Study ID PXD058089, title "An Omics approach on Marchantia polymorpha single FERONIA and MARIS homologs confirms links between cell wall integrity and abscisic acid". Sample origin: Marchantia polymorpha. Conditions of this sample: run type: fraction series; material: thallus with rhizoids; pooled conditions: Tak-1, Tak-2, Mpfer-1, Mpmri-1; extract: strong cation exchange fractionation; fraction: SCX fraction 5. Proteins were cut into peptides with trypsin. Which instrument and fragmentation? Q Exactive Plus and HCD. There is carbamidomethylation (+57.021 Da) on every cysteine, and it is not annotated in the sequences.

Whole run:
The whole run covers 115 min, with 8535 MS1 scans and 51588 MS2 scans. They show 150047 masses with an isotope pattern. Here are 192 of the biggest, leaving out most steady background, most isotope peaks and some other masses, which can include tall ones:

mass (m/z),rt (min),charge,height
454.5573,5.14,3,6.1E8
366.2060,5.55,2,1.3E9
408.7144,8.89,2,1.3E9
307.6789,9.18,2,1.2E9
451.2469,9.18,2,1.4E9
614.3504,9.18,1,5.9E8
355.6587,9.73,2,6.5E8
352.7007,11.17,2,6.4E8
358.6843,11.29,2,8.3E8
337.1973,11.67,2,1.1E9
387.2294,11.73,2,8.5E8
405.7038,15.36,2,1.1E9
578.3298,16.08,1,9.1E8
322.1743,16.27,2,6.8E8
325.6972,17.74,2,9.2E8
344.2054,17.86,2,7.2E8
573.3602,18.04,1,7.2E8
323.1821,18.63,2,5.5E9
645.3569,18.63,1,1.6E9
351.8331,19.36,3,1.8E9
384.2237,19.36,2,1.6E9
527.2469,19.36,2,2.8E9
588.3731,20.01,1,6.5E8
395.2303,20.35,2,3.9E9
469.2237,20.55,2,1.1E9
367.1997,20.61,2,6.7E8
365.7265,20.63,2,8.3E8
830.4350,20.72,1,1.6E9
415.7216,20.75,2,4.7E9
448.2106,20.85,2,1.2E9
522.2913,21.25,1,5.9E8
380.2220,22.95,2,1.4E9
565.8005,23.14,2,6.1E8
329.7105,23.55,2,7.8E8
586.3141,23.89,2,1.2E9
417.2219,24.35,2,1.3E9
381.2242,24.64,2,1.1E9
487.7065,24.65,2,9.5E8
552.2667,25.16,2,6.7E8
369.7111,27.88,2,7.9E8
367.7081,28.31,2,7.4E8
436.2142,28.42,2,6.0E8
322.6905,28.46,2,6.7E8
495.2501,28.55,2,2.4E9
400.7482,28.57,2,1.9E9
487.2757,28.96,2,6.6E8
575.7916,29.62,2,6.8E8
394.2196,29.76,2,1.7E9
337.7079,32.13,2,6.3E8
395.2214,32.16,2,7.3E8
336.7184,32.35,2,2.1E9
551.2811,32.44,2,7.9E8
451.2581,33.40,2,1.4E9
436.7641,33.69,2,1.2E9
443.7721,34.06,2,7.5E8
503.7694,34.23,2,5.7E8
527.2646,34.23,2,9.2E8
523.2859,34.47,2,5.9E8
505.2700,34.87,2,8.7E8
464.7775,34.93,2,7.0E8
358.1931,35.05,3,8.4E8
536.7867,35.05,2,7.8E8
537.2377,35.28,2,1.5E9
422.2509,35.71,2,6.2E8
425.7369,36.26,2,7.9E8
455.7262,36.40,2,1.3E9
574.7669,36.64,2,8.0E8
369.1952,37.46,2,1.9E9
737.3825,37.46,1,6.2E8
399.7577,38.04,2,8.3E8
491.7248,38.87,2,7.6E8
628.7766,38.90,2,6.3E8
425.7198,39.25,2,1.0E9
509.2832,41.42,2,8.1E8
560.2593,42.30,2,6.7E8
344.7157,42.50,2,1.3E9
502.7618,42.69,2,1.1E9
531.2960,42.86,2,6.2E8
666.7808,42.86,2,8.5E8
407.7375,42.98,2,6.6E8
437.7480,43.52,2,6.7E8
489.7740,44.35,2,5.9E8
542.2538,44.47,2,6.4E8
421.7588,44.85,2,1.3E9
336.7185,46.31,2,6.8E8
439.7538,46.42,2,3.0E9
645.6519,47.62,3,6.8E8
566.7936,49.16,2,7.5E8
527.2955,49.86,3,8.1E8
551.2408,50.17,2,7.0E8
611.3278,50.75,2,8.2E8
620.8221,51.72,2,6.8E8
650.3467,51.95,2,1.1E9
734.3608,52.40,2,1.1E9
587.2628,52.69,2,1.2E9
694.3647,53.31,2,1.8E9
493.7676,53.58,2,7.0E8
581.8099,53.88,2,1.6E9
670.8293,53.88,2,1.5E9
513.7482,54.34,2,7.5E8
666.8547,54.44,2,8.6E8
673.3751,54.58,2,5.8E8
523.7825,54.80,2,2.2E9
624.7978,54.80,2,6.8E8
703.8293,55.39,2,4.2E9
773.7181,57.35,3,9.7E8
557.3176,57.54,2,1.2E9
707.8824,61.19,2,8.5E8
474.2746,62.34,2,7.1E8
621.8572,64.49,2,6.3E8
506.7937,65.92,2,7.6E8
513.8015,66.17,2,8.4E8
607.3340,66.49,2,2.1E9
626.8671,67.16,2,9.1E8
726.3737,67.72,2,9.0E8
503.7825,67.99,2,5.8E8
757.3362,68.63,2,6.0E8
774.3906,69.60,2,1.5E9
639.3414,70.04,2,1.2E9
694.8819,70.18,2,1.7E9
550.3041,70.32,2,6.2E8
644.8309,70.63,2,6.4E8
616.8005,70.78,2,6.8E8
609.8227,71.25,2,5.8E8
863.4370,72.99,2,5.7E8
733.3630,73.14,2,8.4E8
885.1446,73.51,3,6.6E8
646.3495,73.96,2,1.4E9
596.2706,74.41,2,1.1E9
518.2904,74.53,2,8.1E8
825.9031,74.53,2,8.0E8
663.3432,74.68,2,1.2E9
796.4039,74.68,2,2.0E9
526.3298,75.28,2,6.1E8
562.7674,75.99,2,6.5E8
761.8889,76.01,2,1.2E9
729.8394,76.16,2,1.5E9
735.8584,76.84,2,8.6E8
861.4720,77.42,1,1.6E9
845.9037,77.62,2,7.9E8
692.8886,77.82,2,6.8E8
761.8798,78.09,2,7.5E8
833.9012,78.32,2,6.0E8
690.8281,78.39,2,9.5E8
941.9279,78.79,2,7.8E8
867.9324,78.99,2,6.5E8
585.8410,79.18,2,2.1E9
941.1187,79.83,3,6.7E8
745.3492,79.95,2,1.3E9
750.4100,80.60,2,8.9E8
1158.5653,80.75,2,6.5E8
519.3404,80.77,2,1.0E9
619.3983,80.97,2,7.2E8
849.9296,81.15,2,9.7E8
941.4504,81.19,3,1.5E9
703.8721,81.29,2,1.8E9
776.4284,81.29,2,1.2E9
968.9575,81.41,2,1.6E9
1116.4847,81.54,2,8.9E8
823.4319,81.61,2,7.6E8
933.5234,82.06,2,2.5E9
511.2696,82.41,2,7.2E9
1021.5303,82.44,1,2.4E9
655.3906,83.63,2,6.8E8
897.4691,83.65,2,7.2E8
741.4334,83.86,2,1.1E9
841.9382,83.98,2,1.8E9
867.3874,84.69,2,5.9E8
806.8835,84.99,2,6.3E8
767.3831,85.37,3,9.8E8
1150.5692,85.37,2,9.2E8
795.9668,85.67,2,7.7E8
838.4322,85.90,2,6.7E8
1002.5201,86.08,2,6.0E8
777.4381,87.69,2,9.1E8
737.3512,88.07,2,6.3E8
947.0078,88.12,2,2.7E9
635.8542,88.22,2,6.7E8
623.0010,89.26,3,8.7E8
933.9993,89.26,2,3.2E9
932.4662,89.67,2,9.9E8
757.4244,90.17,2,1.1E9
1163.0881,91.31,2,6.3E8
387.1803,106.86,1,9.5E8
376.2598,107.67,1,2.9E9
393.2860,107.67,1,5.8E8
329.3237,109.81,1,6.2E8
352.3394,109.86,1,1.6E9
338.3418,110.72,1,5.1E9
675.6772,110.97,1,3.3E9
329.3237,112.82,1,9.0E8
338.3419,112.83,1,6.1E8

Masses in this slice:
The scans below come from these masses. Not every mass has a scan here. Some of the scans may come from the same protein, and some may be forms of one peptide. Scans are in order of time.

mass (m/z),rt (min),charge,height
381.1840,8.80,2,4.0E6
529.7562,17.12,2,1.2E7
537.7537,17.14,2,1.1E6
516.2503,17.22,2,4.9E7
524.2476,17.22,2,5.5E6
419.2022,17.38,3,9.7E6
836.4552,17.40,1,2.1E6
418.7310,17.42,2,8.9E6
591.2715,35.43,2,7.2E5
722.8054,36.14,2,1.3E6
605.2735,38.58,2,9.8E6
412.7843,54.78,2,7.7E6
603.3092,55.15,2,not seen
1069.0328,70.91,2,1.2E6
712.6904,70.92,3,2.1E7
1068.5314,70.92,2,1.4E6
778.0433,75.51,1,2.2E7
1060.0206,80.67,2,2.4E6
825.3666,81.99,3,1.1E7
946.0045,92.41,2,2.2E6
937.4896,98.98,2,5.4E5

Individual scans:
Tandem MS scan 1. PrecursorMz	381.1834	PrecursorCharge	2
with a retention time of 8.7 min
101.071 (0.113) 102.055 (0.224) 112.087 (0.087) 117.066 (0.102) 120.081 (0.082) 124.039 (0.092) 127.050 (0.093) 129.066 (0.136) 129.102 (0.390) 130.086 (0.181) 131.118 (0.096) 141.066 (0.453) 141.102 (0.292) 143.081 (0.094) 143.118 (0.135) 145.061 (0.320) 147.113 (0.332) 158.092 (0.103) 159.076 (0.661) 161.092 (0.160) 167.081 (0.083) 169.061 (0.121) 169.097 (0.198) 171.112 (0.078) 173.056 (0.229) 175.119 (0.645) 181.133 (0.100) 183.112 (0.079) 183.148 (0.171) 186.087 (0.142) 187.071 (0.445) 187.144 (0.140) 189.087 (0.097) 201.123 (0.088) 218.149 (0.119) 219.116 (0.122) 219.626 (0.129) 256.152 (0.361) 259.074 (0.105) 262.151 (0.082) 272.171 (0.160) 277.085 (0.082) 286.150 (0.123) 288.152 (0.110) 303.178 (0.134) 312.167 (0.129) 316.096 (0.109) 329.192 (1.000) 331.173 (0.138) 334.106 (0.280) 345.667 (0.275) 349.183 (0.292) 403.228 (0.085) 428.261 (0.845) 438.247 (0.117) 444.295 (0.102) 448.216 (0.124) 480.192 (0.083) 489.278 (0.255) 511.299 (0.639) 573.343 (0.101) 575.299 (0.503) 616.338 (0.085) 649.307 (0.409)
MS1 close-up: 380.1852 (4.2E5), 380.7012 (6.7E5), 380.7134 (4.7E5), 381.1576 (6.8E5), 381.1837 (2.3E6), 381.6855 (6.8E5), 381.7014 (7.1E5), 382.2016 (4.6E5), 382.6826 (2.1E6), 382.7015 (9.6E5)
Top hit: GEM[Oxidation]VGPR
Confidence in the match: 99%
Peak identities: E immonium (102.055); R-NH3 immonium (112.087); y1-NH3 (158.092); a2 (159.076); b2-H2O (169.061); y1 (175.119); b2 (187.071); y5-CH4SO++ (256.152); y2 (272.171); y5++ (288.152); y3-NH3 (312.167); b3-H2O (316.096); y3 (329.192); b3 (334.106); p-CH4SO++ (349.183); y4 (428.261); y5-CH4SO (511.299); y5 (575.299)

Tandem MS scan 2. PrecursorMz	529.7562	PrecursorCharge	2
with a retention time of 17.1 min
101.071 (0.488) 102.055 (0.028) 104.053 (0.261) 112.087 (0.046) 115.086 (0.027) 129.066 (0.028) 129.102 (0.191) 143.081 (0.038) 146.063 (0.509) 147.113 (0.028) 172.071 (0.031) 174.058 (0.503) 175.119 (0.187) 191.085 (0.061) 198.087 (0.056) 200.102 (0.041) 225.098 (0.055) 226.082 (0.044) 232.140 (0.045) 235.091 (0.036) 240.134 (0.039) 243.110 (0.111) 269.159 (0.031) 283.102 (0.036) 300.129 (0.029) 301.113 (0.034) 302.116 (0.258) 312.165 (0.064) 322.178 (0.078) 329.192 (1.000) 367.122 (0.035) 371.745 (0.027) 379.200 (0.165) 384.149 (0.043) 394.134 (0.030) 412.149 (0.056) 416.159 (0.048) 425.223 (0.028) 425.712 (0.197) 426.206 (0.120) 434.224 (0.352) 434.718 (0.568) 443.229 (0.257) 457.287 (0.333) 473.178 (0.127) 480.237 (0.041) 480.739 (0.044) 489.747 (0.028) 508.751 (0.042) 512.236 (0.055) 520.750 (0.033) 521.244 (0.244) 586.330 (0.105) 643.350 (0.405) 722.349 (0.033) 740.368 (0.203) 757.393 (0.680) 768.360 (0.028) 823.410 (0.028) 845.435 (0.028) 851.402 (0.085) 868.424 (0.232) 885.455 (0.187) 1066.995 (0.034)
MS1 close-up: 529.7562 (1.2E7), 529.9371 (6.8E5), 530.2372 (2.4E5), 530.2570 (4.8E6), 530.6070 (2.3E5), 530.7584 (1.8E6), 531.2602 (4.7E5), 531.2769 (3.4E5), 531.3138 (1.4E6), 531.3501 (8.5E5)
Top hit: [Acetyl]-MQNGEKPGR
Confidence in the match: 99%
Peak identities: Q immonium (101.071); E immonium (102.055); M immonium (104.053); R-NH3 immonium (112.087); a1 (146.063); internal NG (172.071); b1 (174.058); y1 (175.119); y2 (232.140); internal QN (243.110); internal NGE-H2O (283.102); internal QNG (300.129); internal NGE (301.113); b2 (302.116); y3-NH3 (312.165); y6++ (322.178); y3 (329.192); y7++ (379.200); b3 (416.159); y8-H2O++ (434.224); y8-NH3++ (434.718); y8++ (443.229); y4 (457.287); b4 (473.178); p-H2O++ (520.750); p-NH3++ (521.244); y5 (586.330); y6 (643.350); y7-NH3 (740.368); y7 (757.393); y8-NH3 (868.424); y8 (885.455)

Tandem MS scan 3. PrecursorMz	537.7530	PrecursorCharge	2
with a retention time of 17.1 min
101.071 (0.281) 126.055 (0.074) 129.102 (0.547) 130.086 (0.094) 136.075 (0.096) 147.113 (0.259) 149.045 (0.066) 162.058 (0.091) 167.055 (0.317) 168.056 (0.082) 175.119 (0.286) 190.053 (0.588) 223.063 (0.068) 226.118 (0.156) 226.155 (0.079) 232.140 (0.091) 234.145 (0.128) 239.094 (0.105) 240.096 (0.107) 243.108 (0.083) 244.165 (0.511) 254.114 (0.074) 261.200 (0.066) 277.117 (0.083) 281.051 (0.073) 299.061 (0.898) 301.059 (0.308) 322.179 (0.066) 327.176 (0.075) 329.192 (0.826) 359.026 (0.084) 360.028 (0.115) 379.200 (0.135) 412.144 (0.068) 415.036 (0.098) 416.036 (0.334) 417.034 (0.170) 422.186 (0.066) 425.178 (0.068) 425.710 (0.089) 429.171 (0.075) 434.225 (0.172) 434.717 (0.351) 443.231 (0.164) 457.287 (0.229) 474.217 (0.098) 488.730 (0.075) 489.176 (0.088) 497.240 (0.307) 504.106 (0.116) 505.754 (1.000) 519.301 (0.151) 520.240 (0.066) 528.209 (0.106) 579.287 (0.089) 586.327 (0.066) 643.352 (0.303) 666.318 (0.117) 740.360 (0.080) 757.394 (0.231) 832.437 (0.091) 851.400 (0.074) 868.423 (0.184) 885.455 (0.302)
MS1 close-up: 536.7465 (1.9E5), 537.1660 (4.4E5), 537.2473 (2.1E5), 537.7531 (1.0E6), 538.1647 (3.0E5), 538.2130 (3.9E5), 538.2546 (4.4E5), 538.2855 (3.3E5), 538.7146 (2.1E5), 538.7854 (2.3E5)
Relative to scan 2, the neutral mass is about 15.99 Da heavier. The peaks in common include that scan's y4, y5, y6, y6++, y7, y7++, y8 and y8++. Moved by the same mass: that scan's b1 to 190.053, b4 to 489.176.
Top hit: [Acetyl]-M[Oxidation]QNGEKPGR
Confidence in the match: 99%
Peak identities: Q immonium (101.071); a1 (162.058); y1 (175.119); b1 (190.053); y2 (232.140); b2-CH4SO (254.114); y6++ (322.179); y3 (329.192); y7++ (379.200); b7++ (422.186); b4-CH4SO (425.178); internal QNGE (429.171); y8-H2O++ (434.225); y8-NH3++ (434.717); y8++ (443.231); y4 (457.287); b4 (489.176); p-CH4SO++ (505.754); y5 (586.327); y6 (643.352); y7 (757.394); y8-NH3 (868.423); y8 (885.455)

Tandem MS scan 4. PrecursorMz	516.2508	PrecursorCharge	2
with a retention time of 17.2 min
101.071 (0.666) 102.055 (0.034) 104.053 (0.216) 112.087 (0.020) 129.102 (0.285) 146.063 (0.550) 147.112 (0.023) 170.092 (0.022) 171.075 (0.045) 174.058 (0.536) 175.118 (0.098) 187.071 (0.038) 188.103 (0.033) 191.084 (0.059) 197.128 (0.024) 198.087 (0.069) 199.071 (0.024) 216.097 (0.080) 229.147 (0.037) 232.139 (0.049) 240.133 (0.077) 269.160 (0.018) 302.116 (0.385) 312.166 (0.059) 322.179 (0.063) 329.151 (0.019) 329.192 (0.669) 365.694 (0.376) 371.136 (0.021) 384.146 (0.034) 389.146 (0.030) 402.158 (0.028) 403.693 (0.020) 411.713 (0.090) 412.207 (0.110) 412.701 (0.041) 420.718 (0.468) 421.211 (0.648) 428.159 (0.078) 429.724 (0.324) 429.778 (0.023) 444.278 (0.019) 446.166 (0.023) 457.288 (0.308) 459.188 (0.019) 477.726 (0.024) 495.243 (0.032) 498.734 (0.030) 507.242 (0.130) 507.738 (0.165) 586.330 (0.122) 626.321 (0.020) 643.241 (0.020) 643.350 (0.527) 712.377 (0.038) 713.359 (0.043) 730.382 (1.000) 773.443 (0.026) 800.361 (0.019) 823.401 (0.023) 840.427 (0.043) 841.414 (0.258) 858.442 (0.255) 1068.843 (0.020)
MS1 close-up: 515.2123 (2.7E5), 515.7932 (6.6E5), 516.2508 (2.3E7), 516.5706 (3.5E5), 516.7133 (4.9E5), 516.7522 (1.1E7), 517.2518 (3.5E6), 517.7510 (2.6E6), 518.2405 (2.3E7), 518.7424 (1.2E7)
Top hit: [Acetyl]-MQSGEKPGR
Confidence in the match: 99%
Peak identities: Q immonium (101.071); E immonium (102.055); M immonium (104.053); R-NH3 immonium (112.087); a1 (146.063); b1 (174.058); y1 (175.118); internal GE (187.071); internal QS-CO (188.103); internal QS-H2O (198.087); internal QS (216.097); y4++ (229.147); y2 (232.139); b2 (302.116); y3-NH3 (312.166); y6++ (322.179); y3 (329.192); y7++ (365.694); b3-H2O (371.136); b3 (389.146); internal QSGE (402.158); y8-H2O++ (420.718); y8-NH3++ (421.211); b4-H2O (428.159); y8++ (429.724); b4 (446.166); y4 (457.288); p-H2O++ (507.242); p-NH3++ (507.738); y5 (586.330); y6-NH3 (626.321); y6 (643.350); y7-H2O (712.377); y7-NH3 (713.359); y7 (730.382); b7 (800.361); y8-H2O (840.427); y8-NH3 (841.414); y8 (858.442)

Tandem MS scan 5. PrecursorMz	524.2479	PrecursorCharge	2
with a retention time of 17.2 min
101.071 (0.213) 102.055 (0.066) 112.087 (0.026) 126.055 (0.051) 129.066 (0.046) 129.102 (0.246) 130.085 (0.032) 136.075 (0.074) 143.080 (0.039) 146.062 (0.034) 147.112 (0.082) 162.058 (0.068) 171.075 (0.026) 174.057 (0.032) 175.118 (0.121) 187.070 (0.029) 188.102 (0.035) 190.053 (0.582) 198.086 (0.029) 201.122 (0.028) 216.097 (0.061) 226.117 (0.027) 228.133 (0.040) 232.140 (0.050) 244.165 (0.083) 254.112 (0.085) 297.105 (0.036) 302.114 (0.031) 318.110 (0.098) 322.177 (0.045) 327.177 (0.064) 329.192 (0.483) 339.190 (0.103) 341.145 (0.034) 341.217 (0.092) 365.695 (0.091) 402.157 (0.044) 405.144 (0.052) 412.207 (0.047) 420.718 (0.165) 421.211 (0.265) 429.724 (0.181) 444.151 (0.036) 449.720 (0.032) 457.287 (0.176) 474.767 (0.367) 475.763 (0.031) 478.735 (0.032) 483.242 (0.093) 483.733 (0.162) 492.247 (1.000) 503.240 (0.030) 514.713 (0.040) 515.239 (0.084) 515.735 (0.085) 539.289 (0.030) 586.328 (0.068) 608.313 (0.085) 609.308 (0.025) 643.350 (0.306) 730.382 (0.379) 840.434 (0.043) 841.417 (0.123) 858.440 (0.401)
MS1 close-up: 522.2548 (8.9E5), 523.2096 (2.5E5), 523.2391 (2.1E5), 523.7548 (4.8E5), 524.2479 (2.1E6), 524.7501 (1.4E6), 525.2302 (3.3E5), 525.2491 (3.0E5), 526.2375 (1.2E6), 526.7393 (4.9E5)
Against scan 4, this peptide measures about 15.99 Da heavier. Recurring here: that scan's y4, y5, y6, y6++, y7, y7++, y8 and y8++. Moved by the same mass: scan 4's b1 to 190.053, b2 to 318.110, b3 to 405.144.
Top hit: [Acetyl]-M[Oxidation]QSGEKPGR
Confidence in the match: 99%
Peak identities: Q immonium (101.071); E immonium (102.055); R-NH3 immonium (112.087); a1 (162.058); y1 (175.118); internal GE (187.070); internal QS-CO (188.102); b1 (190.053); internal QS-H2O (198.086); internal QS (216.097); y2 (232.140); b2-CH4SO (254.112); b2 (318.110); y6++ (322.177); y3 (329.192); b3-CH4SO (341.145); y7++ (365.695); internal QSGE (402.157); b3 (405.144); y8-H2O++ (420.718); y8-NH3++ (421.211); y8++ (429.724); b4-H2O (444.151); y4 (457.287); p-CH4SO++ (492.247); p-H2O++ (515.239); p-NH3++ (515.735); y5 (586.328); y6 (643.350); y7 (730.382); y8-H2O (840.434); y8-NH3 (841.417); y8 (858.440)

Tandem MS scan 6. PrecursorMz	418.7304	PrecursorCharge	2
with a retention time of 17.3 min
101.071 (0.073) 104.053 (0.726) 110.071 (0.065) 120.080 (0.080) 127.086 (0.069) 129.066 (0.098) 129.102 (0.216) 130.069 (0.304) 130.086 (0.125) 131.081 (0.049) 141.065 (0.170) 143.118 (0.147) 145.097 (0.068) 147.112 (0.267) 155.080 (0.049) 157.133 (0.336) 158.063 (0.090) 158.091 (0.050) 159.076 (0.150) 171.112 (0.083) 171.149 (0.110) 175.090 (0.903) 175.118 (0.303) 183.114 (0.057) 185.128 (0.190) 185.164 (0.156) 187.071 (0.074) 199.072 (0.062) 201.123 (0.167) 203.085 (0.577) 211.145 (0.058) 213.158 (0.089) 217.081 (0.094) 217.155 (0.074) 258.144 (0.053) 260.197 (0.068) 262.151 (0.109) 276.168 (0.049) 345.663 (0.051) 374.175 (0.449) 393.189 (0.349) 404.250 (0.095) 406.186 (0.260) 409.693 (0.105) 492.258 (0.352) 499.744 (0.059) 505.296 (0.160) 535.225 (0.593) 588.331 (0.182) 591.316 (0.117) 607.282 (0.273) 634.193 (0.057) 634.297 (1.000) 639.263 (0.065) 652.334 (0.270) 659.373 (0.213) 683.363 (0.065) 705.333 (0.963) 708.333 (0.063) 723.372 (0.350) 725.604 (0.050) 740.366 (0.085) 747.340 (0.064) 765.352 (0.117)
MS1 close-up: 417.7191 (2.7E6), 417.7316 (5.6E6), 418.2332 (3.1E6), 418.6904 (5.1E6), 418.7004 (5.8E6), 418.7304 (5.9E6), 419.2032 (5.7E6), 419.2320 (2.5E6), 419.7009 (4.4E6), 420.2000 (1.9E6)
Top hit: LAM[Oxidation]TGSIK
Confidence in the match: 95%
Peak identities: M immonium (104.053); y1-H2O (129.102); y1-NH3 (130.086); y1 (147.112); a2 (157.133); b2 (185.128); internal GSI (258.144); y2 (260.197); y4 (404.250); y5 (505.296); y6-CH4SO (588.331); y6 (652.334); y7-CH4SO (659.373); y7 (723.372)
Probable second peptide in the scan: AGTDVMSR (2+, m/z 418.70): b2 (129.066); y1 (175.118); y2 (262.151); y3 (393.189); y4 (492.258); y5 (607.282); y6 (708.333); y7 (765.352)

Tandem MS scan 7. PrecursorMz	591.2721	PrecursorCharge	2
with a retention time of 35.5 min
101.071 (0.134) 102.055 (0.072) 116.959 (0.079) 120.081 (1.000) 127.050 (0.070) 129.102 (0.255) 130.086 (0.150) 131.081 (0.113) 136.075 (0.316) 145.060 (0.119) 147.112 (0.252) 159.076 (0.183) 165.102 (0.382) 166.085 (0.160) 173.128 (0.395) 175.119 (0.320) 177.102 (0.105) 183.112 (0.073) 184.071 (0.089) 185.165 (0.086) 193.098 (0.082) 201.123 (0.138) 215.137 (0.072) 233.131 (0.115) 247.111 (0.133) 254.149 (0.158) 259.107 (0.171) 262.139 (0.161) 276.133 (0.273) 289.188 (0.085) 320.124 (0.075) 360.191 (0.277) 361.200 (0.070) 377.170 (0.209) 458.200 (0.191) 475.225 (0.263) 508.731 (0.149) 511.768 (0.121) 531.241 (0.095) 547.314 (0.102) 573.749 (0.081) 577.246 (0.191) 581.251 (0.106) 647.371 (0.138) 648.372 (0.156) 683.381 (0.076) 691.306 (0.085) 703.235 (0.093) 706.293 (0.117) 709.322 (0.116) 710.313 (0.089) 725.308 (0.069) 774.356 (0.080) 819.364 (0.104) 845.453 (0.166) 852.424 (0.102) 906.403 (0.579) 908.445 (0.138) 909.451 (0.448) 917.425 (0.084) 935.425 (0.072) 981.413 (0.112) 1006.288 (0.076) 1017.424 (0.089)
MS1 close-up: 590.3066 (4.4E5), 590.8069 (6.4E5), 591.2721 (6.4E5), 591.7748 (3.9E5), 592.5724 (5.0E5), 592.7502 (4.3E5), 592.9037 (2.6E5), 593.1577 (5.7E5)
Top hit: FQSLEAEDDK
Confidence in the match: 95%
Peak identities: Q immonium (101.071); E immonium (102.055); F immonium (120.081); y1-H2O (129.102); y1-NH3 (130.086); y1 (147.112); b2-NH3 (259.107); y2 (262.139); b2 (276.133); y3 (377.170); y9-H2O++ (508.731); y5 (577.246); y6 (706.293); y7 (819.364); y8 (906.403); b9-H2O (1017.424)

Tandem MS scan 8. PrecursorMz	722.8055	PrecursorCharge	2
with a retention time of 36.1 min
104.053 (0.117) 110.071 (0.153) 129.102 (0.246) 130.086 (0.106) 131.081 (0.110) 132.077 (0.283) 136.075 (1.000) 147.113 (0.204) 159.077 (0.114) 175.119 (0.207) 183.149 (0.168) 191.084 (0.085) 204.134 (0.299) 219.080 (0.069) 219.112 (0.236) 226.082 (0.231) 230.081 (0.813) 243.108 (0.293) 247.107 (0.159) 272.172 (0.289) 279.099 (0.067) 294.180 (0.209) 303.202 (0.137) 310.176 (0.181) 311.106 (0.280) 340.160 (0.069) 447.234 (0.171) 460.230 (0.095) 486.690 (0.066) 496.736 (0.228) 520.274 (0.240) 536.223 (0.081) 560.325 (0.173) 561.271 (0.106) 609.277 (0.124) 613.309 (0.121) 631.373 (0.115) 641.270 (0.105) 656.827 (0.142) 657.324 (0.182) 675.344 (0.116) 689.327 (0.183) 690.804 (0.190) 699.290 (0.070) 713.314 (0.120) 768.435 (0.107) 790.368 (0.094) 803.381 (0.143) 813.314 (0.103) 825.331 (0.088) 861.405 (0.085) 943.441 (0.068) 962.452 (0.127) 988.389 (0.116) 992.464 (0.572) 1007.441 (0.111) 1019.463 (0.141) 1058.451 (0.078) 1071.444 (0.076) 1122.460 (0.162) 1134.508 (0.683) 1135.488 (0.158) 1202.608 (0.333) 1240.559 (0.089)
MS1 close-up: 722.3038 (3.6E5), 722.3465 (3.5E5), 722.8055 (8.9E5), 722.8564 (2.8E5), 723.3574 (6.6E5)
Top hit: SAYDGM[Oxidation]NGATGMPR isolated at M+1
Confidence in the match: 95%
Peak identities: M immonium (104.053); a2 (131.081); Y immonium (136.075); b2 (159.077); y1 (175.119); internal NGA (243.108); y2 (272.172); y4 (460.230); y5 (561.271); y7 (689.327); y8 (803.381); y10-CH4SO (943.441); y10 (1007.441); y11 (1122.460)

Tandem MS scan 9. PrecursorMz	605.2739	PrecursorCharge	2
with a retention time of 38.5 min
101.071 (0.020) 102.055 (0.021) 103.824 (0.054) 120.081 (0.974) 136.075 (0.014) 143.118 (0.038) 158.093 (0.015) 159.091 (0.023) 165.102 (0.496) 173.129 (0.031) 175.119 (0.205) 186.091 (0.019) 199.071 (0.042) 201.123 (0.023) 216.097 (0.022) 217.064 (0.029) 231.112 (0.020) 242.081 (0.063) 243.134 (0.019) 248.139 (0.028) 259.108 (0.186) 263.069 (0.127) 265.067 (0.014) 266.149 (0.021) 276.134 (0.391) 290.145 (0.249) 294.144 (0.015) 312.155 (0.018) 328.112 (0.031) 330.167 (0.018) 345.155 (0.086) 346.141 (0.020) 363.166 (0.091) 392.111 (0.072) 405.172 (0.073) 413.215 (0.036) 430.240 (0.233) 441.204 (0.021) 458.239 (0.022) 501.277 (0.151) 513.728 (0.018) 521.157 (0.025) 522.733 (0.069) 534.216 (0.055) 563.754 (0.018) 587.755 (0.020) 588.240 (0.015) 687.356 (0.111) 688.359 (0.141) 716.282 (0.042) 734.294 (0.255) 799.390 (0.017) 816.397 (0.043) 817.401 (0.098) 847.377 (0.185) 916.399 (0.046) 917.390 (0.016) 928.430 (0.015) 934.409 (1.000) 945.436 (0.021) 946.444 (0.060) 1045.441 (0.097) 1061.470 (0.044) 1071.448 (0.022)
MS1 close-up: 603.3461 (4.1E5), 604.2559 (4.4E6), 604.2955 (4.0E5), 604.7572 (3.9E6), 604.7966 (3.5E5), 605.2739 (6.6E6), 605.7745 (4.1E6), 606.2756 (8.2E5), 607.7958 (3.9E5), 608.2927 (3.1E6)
Top hit: FQSLEAEDDR
Confidence in the match: 99%
Peak identities: Q immonium (101.071); E immonium (102.055); F immonium (120.081); y1-NH3 (158.093); internal SL-CO (173.129); y1 (175.119); internal SL (201.123); internal QS (216.097); internal LE (243.134); a2 (248.139); b2-NH3 (259.108); b2 (276.134); y2 (290.145); internal SLE-H2O (312.155); internal SLE (330.167); b3-H2O (345.155); b3-NH3 (346.141); b3 (363.166); y3 (405.172); b4-H2O (458.239); y9-H2O++ (522.733); y4 (534.216); y6-H2O (716.282); y6 (734.294); y7 (847.377); y8-H2O (916.399); y8-NH3 (917.390); y8 (934.409); y9-NH3 (1045.441)
Probable second peptide in the scan: M[Oxidation]DEEWAPASR (2+, m/z 604.26): b2 (263.069); b3 (392.111); y4 (430.240); y5 (501.277); b4 (521.157); y6 (687.356); y7 (816.397); y8 (945.436)

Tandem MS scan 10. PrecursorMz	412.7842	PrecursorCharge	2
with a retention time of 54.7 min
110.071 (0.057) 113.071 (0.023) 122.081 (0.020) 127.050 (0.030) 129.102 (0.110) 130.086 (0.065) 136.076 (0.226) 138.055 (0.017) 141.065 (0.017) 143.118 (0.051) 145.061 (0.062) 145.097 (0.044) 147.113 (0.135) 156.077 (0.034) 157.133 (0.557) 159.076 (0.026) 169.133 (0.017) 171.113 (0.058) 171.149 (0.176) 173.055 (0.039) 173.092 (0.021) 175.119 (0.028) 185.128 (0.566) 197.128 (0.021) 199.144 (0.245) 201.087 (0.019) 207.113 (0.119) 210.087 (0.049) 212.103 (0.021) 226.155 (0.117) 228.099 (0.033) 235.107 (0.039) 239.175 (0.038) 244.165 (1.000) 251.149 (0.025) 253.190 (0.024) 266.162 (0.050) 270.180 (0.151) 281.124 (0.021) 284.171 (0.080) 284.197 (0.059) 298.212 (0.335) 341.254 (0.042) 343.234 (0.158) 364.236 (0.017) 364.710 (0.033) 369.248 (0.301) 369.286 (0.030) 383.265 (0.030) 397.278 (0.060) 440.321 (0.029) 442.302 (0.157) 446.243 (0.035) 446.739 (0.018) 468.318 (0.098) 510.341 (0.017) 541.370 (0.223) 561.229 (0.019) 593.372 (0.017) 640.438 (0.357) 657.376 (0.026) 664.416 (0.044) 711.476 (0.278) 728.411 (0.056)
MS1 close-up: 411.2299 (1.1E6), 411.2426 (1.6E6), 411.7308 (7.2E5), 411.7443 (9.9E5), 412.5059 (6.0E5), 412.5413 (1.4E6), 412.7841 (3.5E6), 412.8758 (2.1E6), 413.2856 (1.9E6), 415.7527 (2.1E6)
Top hit: IAVVVVPK
Confidence in the match: 99%
Peak identities: y1-H2O (129.102); y1-NH3 (130.086); internal AV-CO (143.118); y1 (147.113); a2 (157.133); internal VP-CO (169.133); internal AV (171.113); internal VV-CO (171.149); b2 (185.128); internal VP (197.128); internal VV (199.144); y2-H2O (226.155); y2 (244.165); internal AVV (270.180); b3 (284.197); internal VVV (298.212); y3 (343.234); internal AVVV (369.248); b4 (383.265); internal VVVV (397.278); y4 (442.302); y5 (541.370); y6 (640.438); y7 (711.476)

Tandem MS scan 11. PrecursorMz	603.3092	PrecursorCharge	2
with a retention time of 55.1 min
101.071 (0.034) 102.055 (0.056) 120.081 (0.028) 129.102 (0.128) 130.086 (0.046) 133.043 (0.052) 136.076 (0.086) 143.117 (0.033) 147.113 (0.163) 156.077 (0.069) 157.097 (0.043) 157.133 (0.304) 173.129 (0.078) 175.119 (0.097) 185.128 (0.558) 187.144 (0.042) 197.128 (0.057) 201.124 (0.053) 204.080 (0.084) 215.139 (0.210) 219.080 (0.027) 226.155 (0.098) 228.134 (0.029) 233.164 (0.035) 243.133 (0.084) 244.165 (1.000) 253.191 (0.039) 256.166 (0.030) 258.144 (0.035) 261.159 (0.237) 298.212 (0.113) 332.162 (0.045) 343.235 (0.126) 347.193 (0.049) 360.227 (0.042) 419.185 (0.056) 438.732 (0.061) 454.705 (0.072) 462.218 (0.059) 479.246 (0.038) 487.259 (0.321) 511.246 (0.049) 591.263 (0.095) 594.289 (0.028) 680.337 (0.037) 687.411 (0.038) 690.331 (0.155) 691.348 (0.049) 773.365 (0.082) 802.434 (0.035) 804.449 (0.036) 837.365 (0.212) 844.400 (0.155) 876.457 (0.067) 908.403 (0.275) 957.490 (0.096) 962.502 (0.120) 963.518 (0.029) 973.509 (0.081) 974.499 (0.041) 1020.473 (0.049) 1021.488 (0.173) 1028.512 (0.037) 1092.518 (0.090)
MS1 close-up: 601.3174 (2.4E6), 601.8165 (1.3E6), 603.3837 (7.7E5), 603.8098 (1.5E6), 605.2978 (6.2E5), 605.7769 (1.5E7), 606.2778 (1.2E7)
Top hit: IALAM[Oxidation]VEDAEK
Confidence in the match: 99%
Peak identities: E immonium (102.055); y1-H2O (129.102); y1-NH3 (130.086); y1 (147.113); a2 (157.133); b2 (185.128); internal ALA (256.166); y2-H2O (258.144); b3 (298.212); internal LAM[Oxidation] (332.162); y3 (347.193); y7++ (419.185); y8++ (454.705); y4 (462.218); y9-CH4SO++ (479.246); y9++ (511.246); y5 (591.263); y6 (690.331); y7-CH4SO (773.365); y7 (837.365); y8-CH4SO (844.400); y8 (908.403); y9-CH4SO (957.490); y9 (1021.488); y10 (1092.518)

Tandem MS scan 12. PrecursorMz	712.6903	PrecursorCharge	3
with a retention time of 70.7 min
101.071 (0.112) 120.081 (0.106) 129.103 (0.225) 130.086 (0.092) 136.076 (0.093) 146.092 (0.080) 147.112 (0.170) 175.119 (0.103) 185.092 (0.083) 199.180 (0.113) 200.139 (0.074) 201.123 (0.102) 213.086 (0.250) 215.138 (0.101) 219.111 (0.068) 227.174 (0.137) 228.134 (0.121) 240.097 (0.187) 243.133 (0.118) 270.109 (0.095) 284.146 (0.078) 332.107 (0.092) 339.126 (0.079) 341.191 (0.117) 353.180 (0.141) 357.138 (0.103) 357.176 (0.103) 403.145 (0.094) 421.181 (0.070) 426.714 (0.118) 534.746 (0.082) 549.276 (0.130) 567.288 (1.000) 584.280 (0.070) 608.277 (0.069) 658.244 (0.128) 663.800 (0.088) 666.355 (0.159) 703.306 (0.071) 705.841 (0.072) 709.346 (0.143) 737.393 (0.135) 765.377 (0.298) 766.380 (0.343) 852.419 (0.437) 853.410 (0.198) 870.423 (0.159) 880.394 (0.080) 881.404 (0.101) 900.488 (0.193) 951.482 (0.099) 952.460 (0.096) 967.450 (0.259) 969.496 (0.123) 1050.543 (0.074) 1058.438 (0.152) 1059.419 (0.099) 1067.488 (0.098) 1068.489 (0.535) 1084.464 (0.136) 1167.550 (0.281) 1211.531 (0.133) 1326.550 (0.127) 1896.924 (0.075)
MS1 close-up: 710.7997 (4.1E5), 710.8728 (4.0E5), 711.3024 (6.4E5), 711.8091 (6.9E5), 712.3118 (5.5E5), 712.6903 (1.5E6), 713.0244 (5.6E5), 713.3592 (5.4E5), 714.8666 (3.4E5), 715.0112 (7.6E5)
Top hit: QQLENLSGVVTDDAVPEGHK
Confidence in the match: 99%
Peak identities: a1 (101.071); y1-H2O (129.103); y1-NH3 (130.086); y1 (147.112); internal NL-CO (200.139); internal LS (201.123); internal LE-CO (215.138); internal NL (228.134); b2-NH3 (240.097); internal LE (243.133); y5++ (284.146); internal TDD (332.107); y3 (341.191); b3-NH3 (353.180); internal LEN (357.176); internal TDDA (403.145); internal PEGH (421.181); y8++ (426.714); y10++ (534.746); y5-H2O (549.276); y5 (567.288); y11++ (584.280); y6 (666.355); y14++ (705.841); b6-NH3 (709.346); y7 (737.393); y8 (852.419); b8-NH3 (853.410); b8 (870.423); b9-H2O (951.482); b9-NH3 (952.460); y9 (967.450); b9 (969.496); b10-H2O (1050.543); y10 (1068.489); y11 (1167.550)

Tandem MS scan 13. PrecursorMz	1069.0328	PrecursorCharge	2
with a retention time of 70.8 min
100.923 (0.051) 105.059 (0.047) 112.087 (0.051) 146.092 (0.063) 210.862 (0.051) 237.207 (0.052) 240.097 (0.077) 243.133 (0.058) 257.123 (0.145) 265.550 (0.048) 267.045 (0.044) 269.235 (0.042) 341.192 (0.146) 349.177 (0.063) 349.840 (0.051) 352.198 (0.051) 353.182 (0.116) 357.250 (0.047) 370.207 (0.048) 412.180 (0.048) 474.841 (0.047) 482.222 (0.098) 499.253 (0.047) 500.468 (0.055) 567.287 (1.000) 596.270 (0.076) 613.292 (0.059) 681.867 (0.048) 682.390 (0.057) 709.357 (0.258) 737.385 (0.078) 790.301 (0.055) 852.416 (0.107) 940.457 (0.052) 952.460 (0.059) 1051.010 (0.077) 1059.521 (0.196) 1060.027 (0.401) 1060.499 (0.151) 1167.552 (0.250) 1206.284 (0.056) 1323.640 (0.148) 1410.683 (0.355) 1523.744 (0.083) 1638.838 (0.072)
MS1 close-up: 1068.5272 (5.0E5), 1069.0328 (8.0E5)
Top hit: QQLENLSGVVTDDAVPEGHK isolated at M+1
Confidence in the match: 99%
Peak identities: b2-NH3 (240.097); internal LE (243.133); b2 (257.123); y3 (341.192); b3-H2O (352.198); b3-NH3 (353.182); b3 (370.207); b4-NH3 (482.222); b4 (499.253); y5 (567.287); b5-NH3 (596.270); b5 (613.292); b6-NH3 (709.357); y7 (737.385); y8 (852.416); y18++ (940.457); b9-NH3 (952.460); p-H2O++ (1059.521); p-NH3++ (1060.027); y11 (1167.552); y13 (1323.640); y14 (1410.683); y15 (1523.744)

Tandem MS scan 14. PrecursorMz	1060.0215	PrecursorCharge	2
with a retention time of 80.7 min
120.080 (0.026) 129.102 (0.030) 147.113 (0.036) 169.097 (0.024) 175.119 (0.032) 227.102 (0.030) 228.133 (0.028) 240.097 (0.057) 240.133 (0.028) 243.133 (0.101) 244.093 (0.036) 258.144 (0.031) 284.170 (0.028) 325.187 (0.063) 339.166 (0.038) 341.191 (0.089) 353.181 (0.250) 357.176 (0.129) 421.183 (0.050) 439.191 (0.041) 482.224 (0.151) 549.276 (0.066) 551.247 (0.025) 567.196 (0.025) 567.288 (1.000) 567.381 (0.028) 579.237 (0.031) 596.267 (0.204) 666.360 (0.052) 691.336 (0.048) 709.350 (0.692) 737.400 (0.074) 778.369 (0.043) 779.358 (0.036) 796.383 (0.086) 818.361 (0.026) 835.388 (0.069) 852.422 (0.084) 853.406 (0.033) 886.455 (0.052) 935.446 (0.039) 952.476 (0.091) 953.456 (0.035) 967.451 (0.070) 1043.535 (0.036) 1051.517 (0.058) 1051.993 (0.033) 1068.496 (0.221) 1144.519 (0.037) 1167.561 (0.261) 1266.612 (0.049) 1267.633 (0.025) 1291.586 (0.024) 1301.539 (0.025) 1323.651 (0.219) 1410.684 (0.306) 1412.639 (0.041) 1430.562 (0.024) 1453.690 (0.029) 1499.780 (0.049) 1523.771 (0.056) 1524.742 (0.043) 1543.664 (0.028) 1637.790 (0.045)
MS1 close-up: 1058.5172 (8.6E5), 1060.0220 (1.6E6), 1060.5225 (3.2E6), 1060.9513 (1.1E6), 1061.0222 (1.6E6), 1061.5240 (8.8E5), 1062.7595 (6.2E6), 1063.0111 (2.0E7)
Against scan 12, the neutral mass is about 17.02 Da lighter. The peaks in common include scan 12's y3, y5, y6, y7, y8, y9, y10 and y11. Moved by the same mass: that scan's b8 to 853.406, b9 to 952.476.
Top hit: [Gln->pyro-Glu]-QQLENLSGVVTDDAVPEGHK
Confidence in the match: 99%
Peak identities: y1-H2O (129.102); y1 (147.113); internal PE (227.102); internal NL (228.133); b2 (240.097); internal LSG-H2O (240.133); internal LE (243.133); internal EN (244.093); internal LSG (258.144); y2 (284.170); a3 (325.187); internal LEN-H2O (339.166); y3 (341.191); b3 (353.181); internal LEN (357.176); internal PEGH (421.183); b4 (482.224); y5-H2O (549.276); y5 (567.288); b5-NH3 (579.237); b5 (596.267); y6 (666.360); b6-H2O (691.336); b6 (709.350); y7 (737.400); b7-H2O (778.369); b7-NH3 (779.358); b7 (796.383); b8-H2O (835.388); y8 (852.422); b8 (853.406); b9-NH3 (935.446); b9 (952.476); y9 (967.451); p-NH3++ (1051.517); y10 (1068.496); y11 (1167.561); y13 (1323.651); y14 (1410.684); b14 (1453.690); y15 (1523.771)

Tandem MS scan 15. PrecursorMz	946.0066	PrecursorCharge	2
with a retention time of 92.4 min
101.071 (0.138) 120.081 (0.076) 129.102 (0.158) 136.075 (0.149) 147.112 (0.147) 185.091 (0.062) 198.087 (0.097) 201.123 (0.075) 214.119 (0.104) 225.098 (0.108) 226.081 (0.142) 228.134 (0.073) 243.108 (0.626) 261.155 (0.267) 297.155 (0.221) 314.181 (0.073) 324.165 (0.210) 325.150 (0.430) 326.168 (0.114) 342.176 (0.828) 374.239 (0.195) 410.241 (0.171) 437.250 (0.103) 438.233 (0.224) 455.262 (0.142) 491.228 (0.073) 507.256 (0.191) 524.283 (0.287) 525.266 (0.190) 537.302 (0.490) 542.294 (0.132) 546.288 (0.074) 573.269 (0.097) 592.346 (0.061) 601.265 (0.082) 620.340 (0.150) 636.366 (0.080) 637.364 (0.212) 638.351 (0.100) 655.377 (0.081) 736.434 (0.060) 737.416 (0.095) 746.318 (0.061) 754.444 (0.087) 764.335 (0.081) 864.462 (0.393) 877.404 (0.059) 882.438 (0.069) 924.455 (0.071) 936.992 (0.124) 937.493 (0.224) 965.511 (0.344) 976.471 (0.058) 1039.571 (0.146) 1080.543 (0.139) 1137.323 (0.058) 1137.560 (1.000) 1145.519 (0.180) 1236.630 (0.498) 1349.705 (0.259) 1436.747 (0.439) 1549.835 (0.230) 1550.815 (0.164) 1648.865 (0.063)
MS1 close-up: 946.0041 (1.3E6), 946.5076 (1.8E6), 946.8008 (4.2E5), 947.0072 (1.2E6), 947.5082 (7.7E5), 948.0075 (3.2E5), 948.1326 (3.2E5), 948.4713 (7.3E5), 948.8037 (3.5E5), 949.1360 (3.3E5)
Top hit: QNVLSLVGDTPMVYLNK
Confidence in the match: 99%
Peak identities: a1 (101.071); y1-H2O (129.102); Y immonium (136.075); y1 (147.112); internal LS (201.123); internal NV (214.119); b2-H2O (225.098); b2-NH3 (226.081); internal LN (228.134); b2 (243.108); y2 (261.155); a3 (314.181); b3-H2O (324.165); b3-NH3 (325.150); b3 (342.176); y3 (374.239); b4-H2O (437.250); b4-NH3 (438.233); b4 (455.262); b5-H2O (524.283); b5-NH3 (525.266); y4 (537.302); b5 (542.294); y5 (636.366); b6-H2O (637.364); b6-NH3 (638.351); b6 (655.377); b7-H2O (736.434); b7-NH3 (737.416); b7 (754.444); y7 (864.462); p-H2O++ (936.992); p-NH3++ (937.493); y8 (965.511); y9 (1080.543); y10 (1137.560); y11 (1236.630); y12 (1349.705); y13 (1436.747); y14 (1549.835)

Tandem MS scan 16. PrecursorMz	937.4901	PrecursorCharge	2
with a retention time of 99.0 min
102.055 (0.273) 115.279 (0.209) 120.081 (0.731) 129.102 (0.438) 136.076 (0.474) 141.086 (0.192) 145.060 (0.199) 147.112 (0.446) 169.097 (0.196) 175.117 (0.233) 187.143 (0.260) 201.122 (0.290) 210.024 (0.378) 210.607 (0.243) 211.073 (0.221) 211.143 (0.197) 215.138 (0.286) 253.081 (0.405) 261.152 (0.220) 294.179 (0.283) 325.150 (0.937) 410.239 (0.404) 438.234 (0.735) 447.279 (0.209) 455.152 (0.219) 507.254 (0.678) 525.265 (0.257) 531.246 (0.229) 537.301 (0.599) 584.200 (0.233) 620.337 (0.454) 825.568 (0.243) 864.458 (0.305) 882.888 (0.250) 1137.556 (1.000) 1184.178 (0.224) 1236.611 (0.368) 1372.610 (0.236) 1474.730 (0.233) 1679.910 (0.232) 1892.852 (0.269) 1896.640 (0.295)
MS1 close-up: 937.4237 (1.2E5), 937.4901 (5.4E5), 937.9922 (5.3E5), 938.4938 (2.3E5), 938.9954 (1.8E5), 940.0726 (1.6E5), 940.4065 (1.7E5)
Against scan 15, the neutral mass is about 17.03 Da lighter. Recurring here: scan 15's y1, y2, y4, y7, y10 and y11. Moved by the same mass: that scan's b3 to 325.150, b4 to 438.234, b5 to 525.265.
Top hit: [Gln->pyro-Glu]-QNVLSLVGDTPMVYLNK
Confidence in the match: 99%
Peak identities: y1-H2O (129.102); Y immonium (136.076); y1 (147.112); internal LS (201.122); y2 (261.152); b3 (325.150); a4 (410.239); b4 (438.234); b5-H2O (507.254); b5 (525.265); y4 (537.301); b6-H2O (620.337); y7 (864.458); y10 (1137.556); y11 (1236.611)

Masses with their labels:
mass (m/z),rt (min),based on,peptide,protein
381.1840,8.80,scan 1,GEM[Oxidation]VGPR,SPRY domain-containing protein (A0A176WAG5)
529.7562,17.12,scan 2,[Acetyl]-MQNGEKPGR,a variant or close relative of Uncharacterized protein (A0AAF6ANX7)
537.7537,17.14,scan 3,[Acetyl]-M[Oxidation]QNGEKPGR,a variant or close relative of Uncharacterized protein (A0AAF6ANX7)
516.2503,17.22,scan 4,[Acetyl]-MQSGEKPGR,Uncharacterized protein (A0AAF6ANX7)
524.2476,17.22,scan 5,[Acetyl]-M[Oxidation]QSGEKPGR,Uncharacterized protein (A0AAF6ANX7)
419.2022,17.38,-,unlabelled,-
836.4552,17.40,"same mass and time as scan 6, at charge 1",LAM[Oxidation]TGSIK,Cysteine synthase (A0A176WIG9)
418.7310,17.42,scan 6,LAM[Oxidation]TGSIK,Cysteine synthase (A0A176WIG9)
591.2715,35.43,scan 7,FQSLEAEDDK,Uncharacterized protein (A0AAF6ANX7)
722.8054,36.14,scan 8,SAYDGM[Oxidation]NGATGMPR isolated at M+1,SPRY domain-containing protein (A0A176WAG5)
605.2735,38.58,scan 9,FQSLEAEDDR,a variant or close relative of Uncharacterized protein (A0AAF6ANX7)
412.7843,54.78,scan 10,IAVVVVPK,SPRY domain-containing protein (A0A176WAG5)
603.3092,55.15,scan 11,IALAM[Oxidation]VEDAEK,Cysteine synthase (A0A176WIG9)
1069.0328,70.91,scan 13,QQLENLSGVVTDDAVPEGHK isolated at M+1,NIF system FeS cluster assembly NifU C-terminal domain-containing protein (A0A176VPP8)
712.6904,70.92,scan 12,QQLENLSGVVTDDAVPEGHK,NIF system FeS cluster assembly NifU C-terminal domain-containing protein (A0A176VPP8)
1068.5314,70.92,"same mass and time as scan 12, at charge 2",QQLENLSGVVTDDAVPEGHK,NIF system FeS cluster assembly NifU C-terminal domain-containing protein (A0A176VPP8)
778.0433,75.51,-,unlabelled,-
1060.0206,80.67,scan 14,[Gln->pyro-Glu]-QQLENLSGVVTDDAVPEGHK,NIF system FeS cluster assembly NifU C-terminal domain-containing protein (A0A176VPP8)
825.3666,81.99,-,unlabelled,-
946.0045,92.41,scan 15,QNVLSLVGDTPMVYLNK,Cysteine synthase (A0A176WIG9)
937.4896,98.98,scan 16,[Gln->pyro-Glu]-QNVLSLVGDTPMVYLNK,Cysteine synthase (A0A176WIG9)

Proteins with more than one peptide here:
- Scans 1, 8 and 10: 3 peptides of SPRY domain-containing protein (AXG93_1112s1270, A0A176WAG5). These scans cover residues 452-459, 727-733 and 785-798 of its 903 residues.
- Scans 2, 3, 4, 5, 7 and 9: 4 peptides of Uncharacterized protein (Mp_1g11190, A0AAF6ANX7) or of its close relatives.
- Scans 6, 11, 15 and 16: 3 peptides of Cysteine synthase (AXG93_1913s1090, A0A176WIG9). These scans cover residues 154-170, 196-206 and 270-277 of its 494 residues.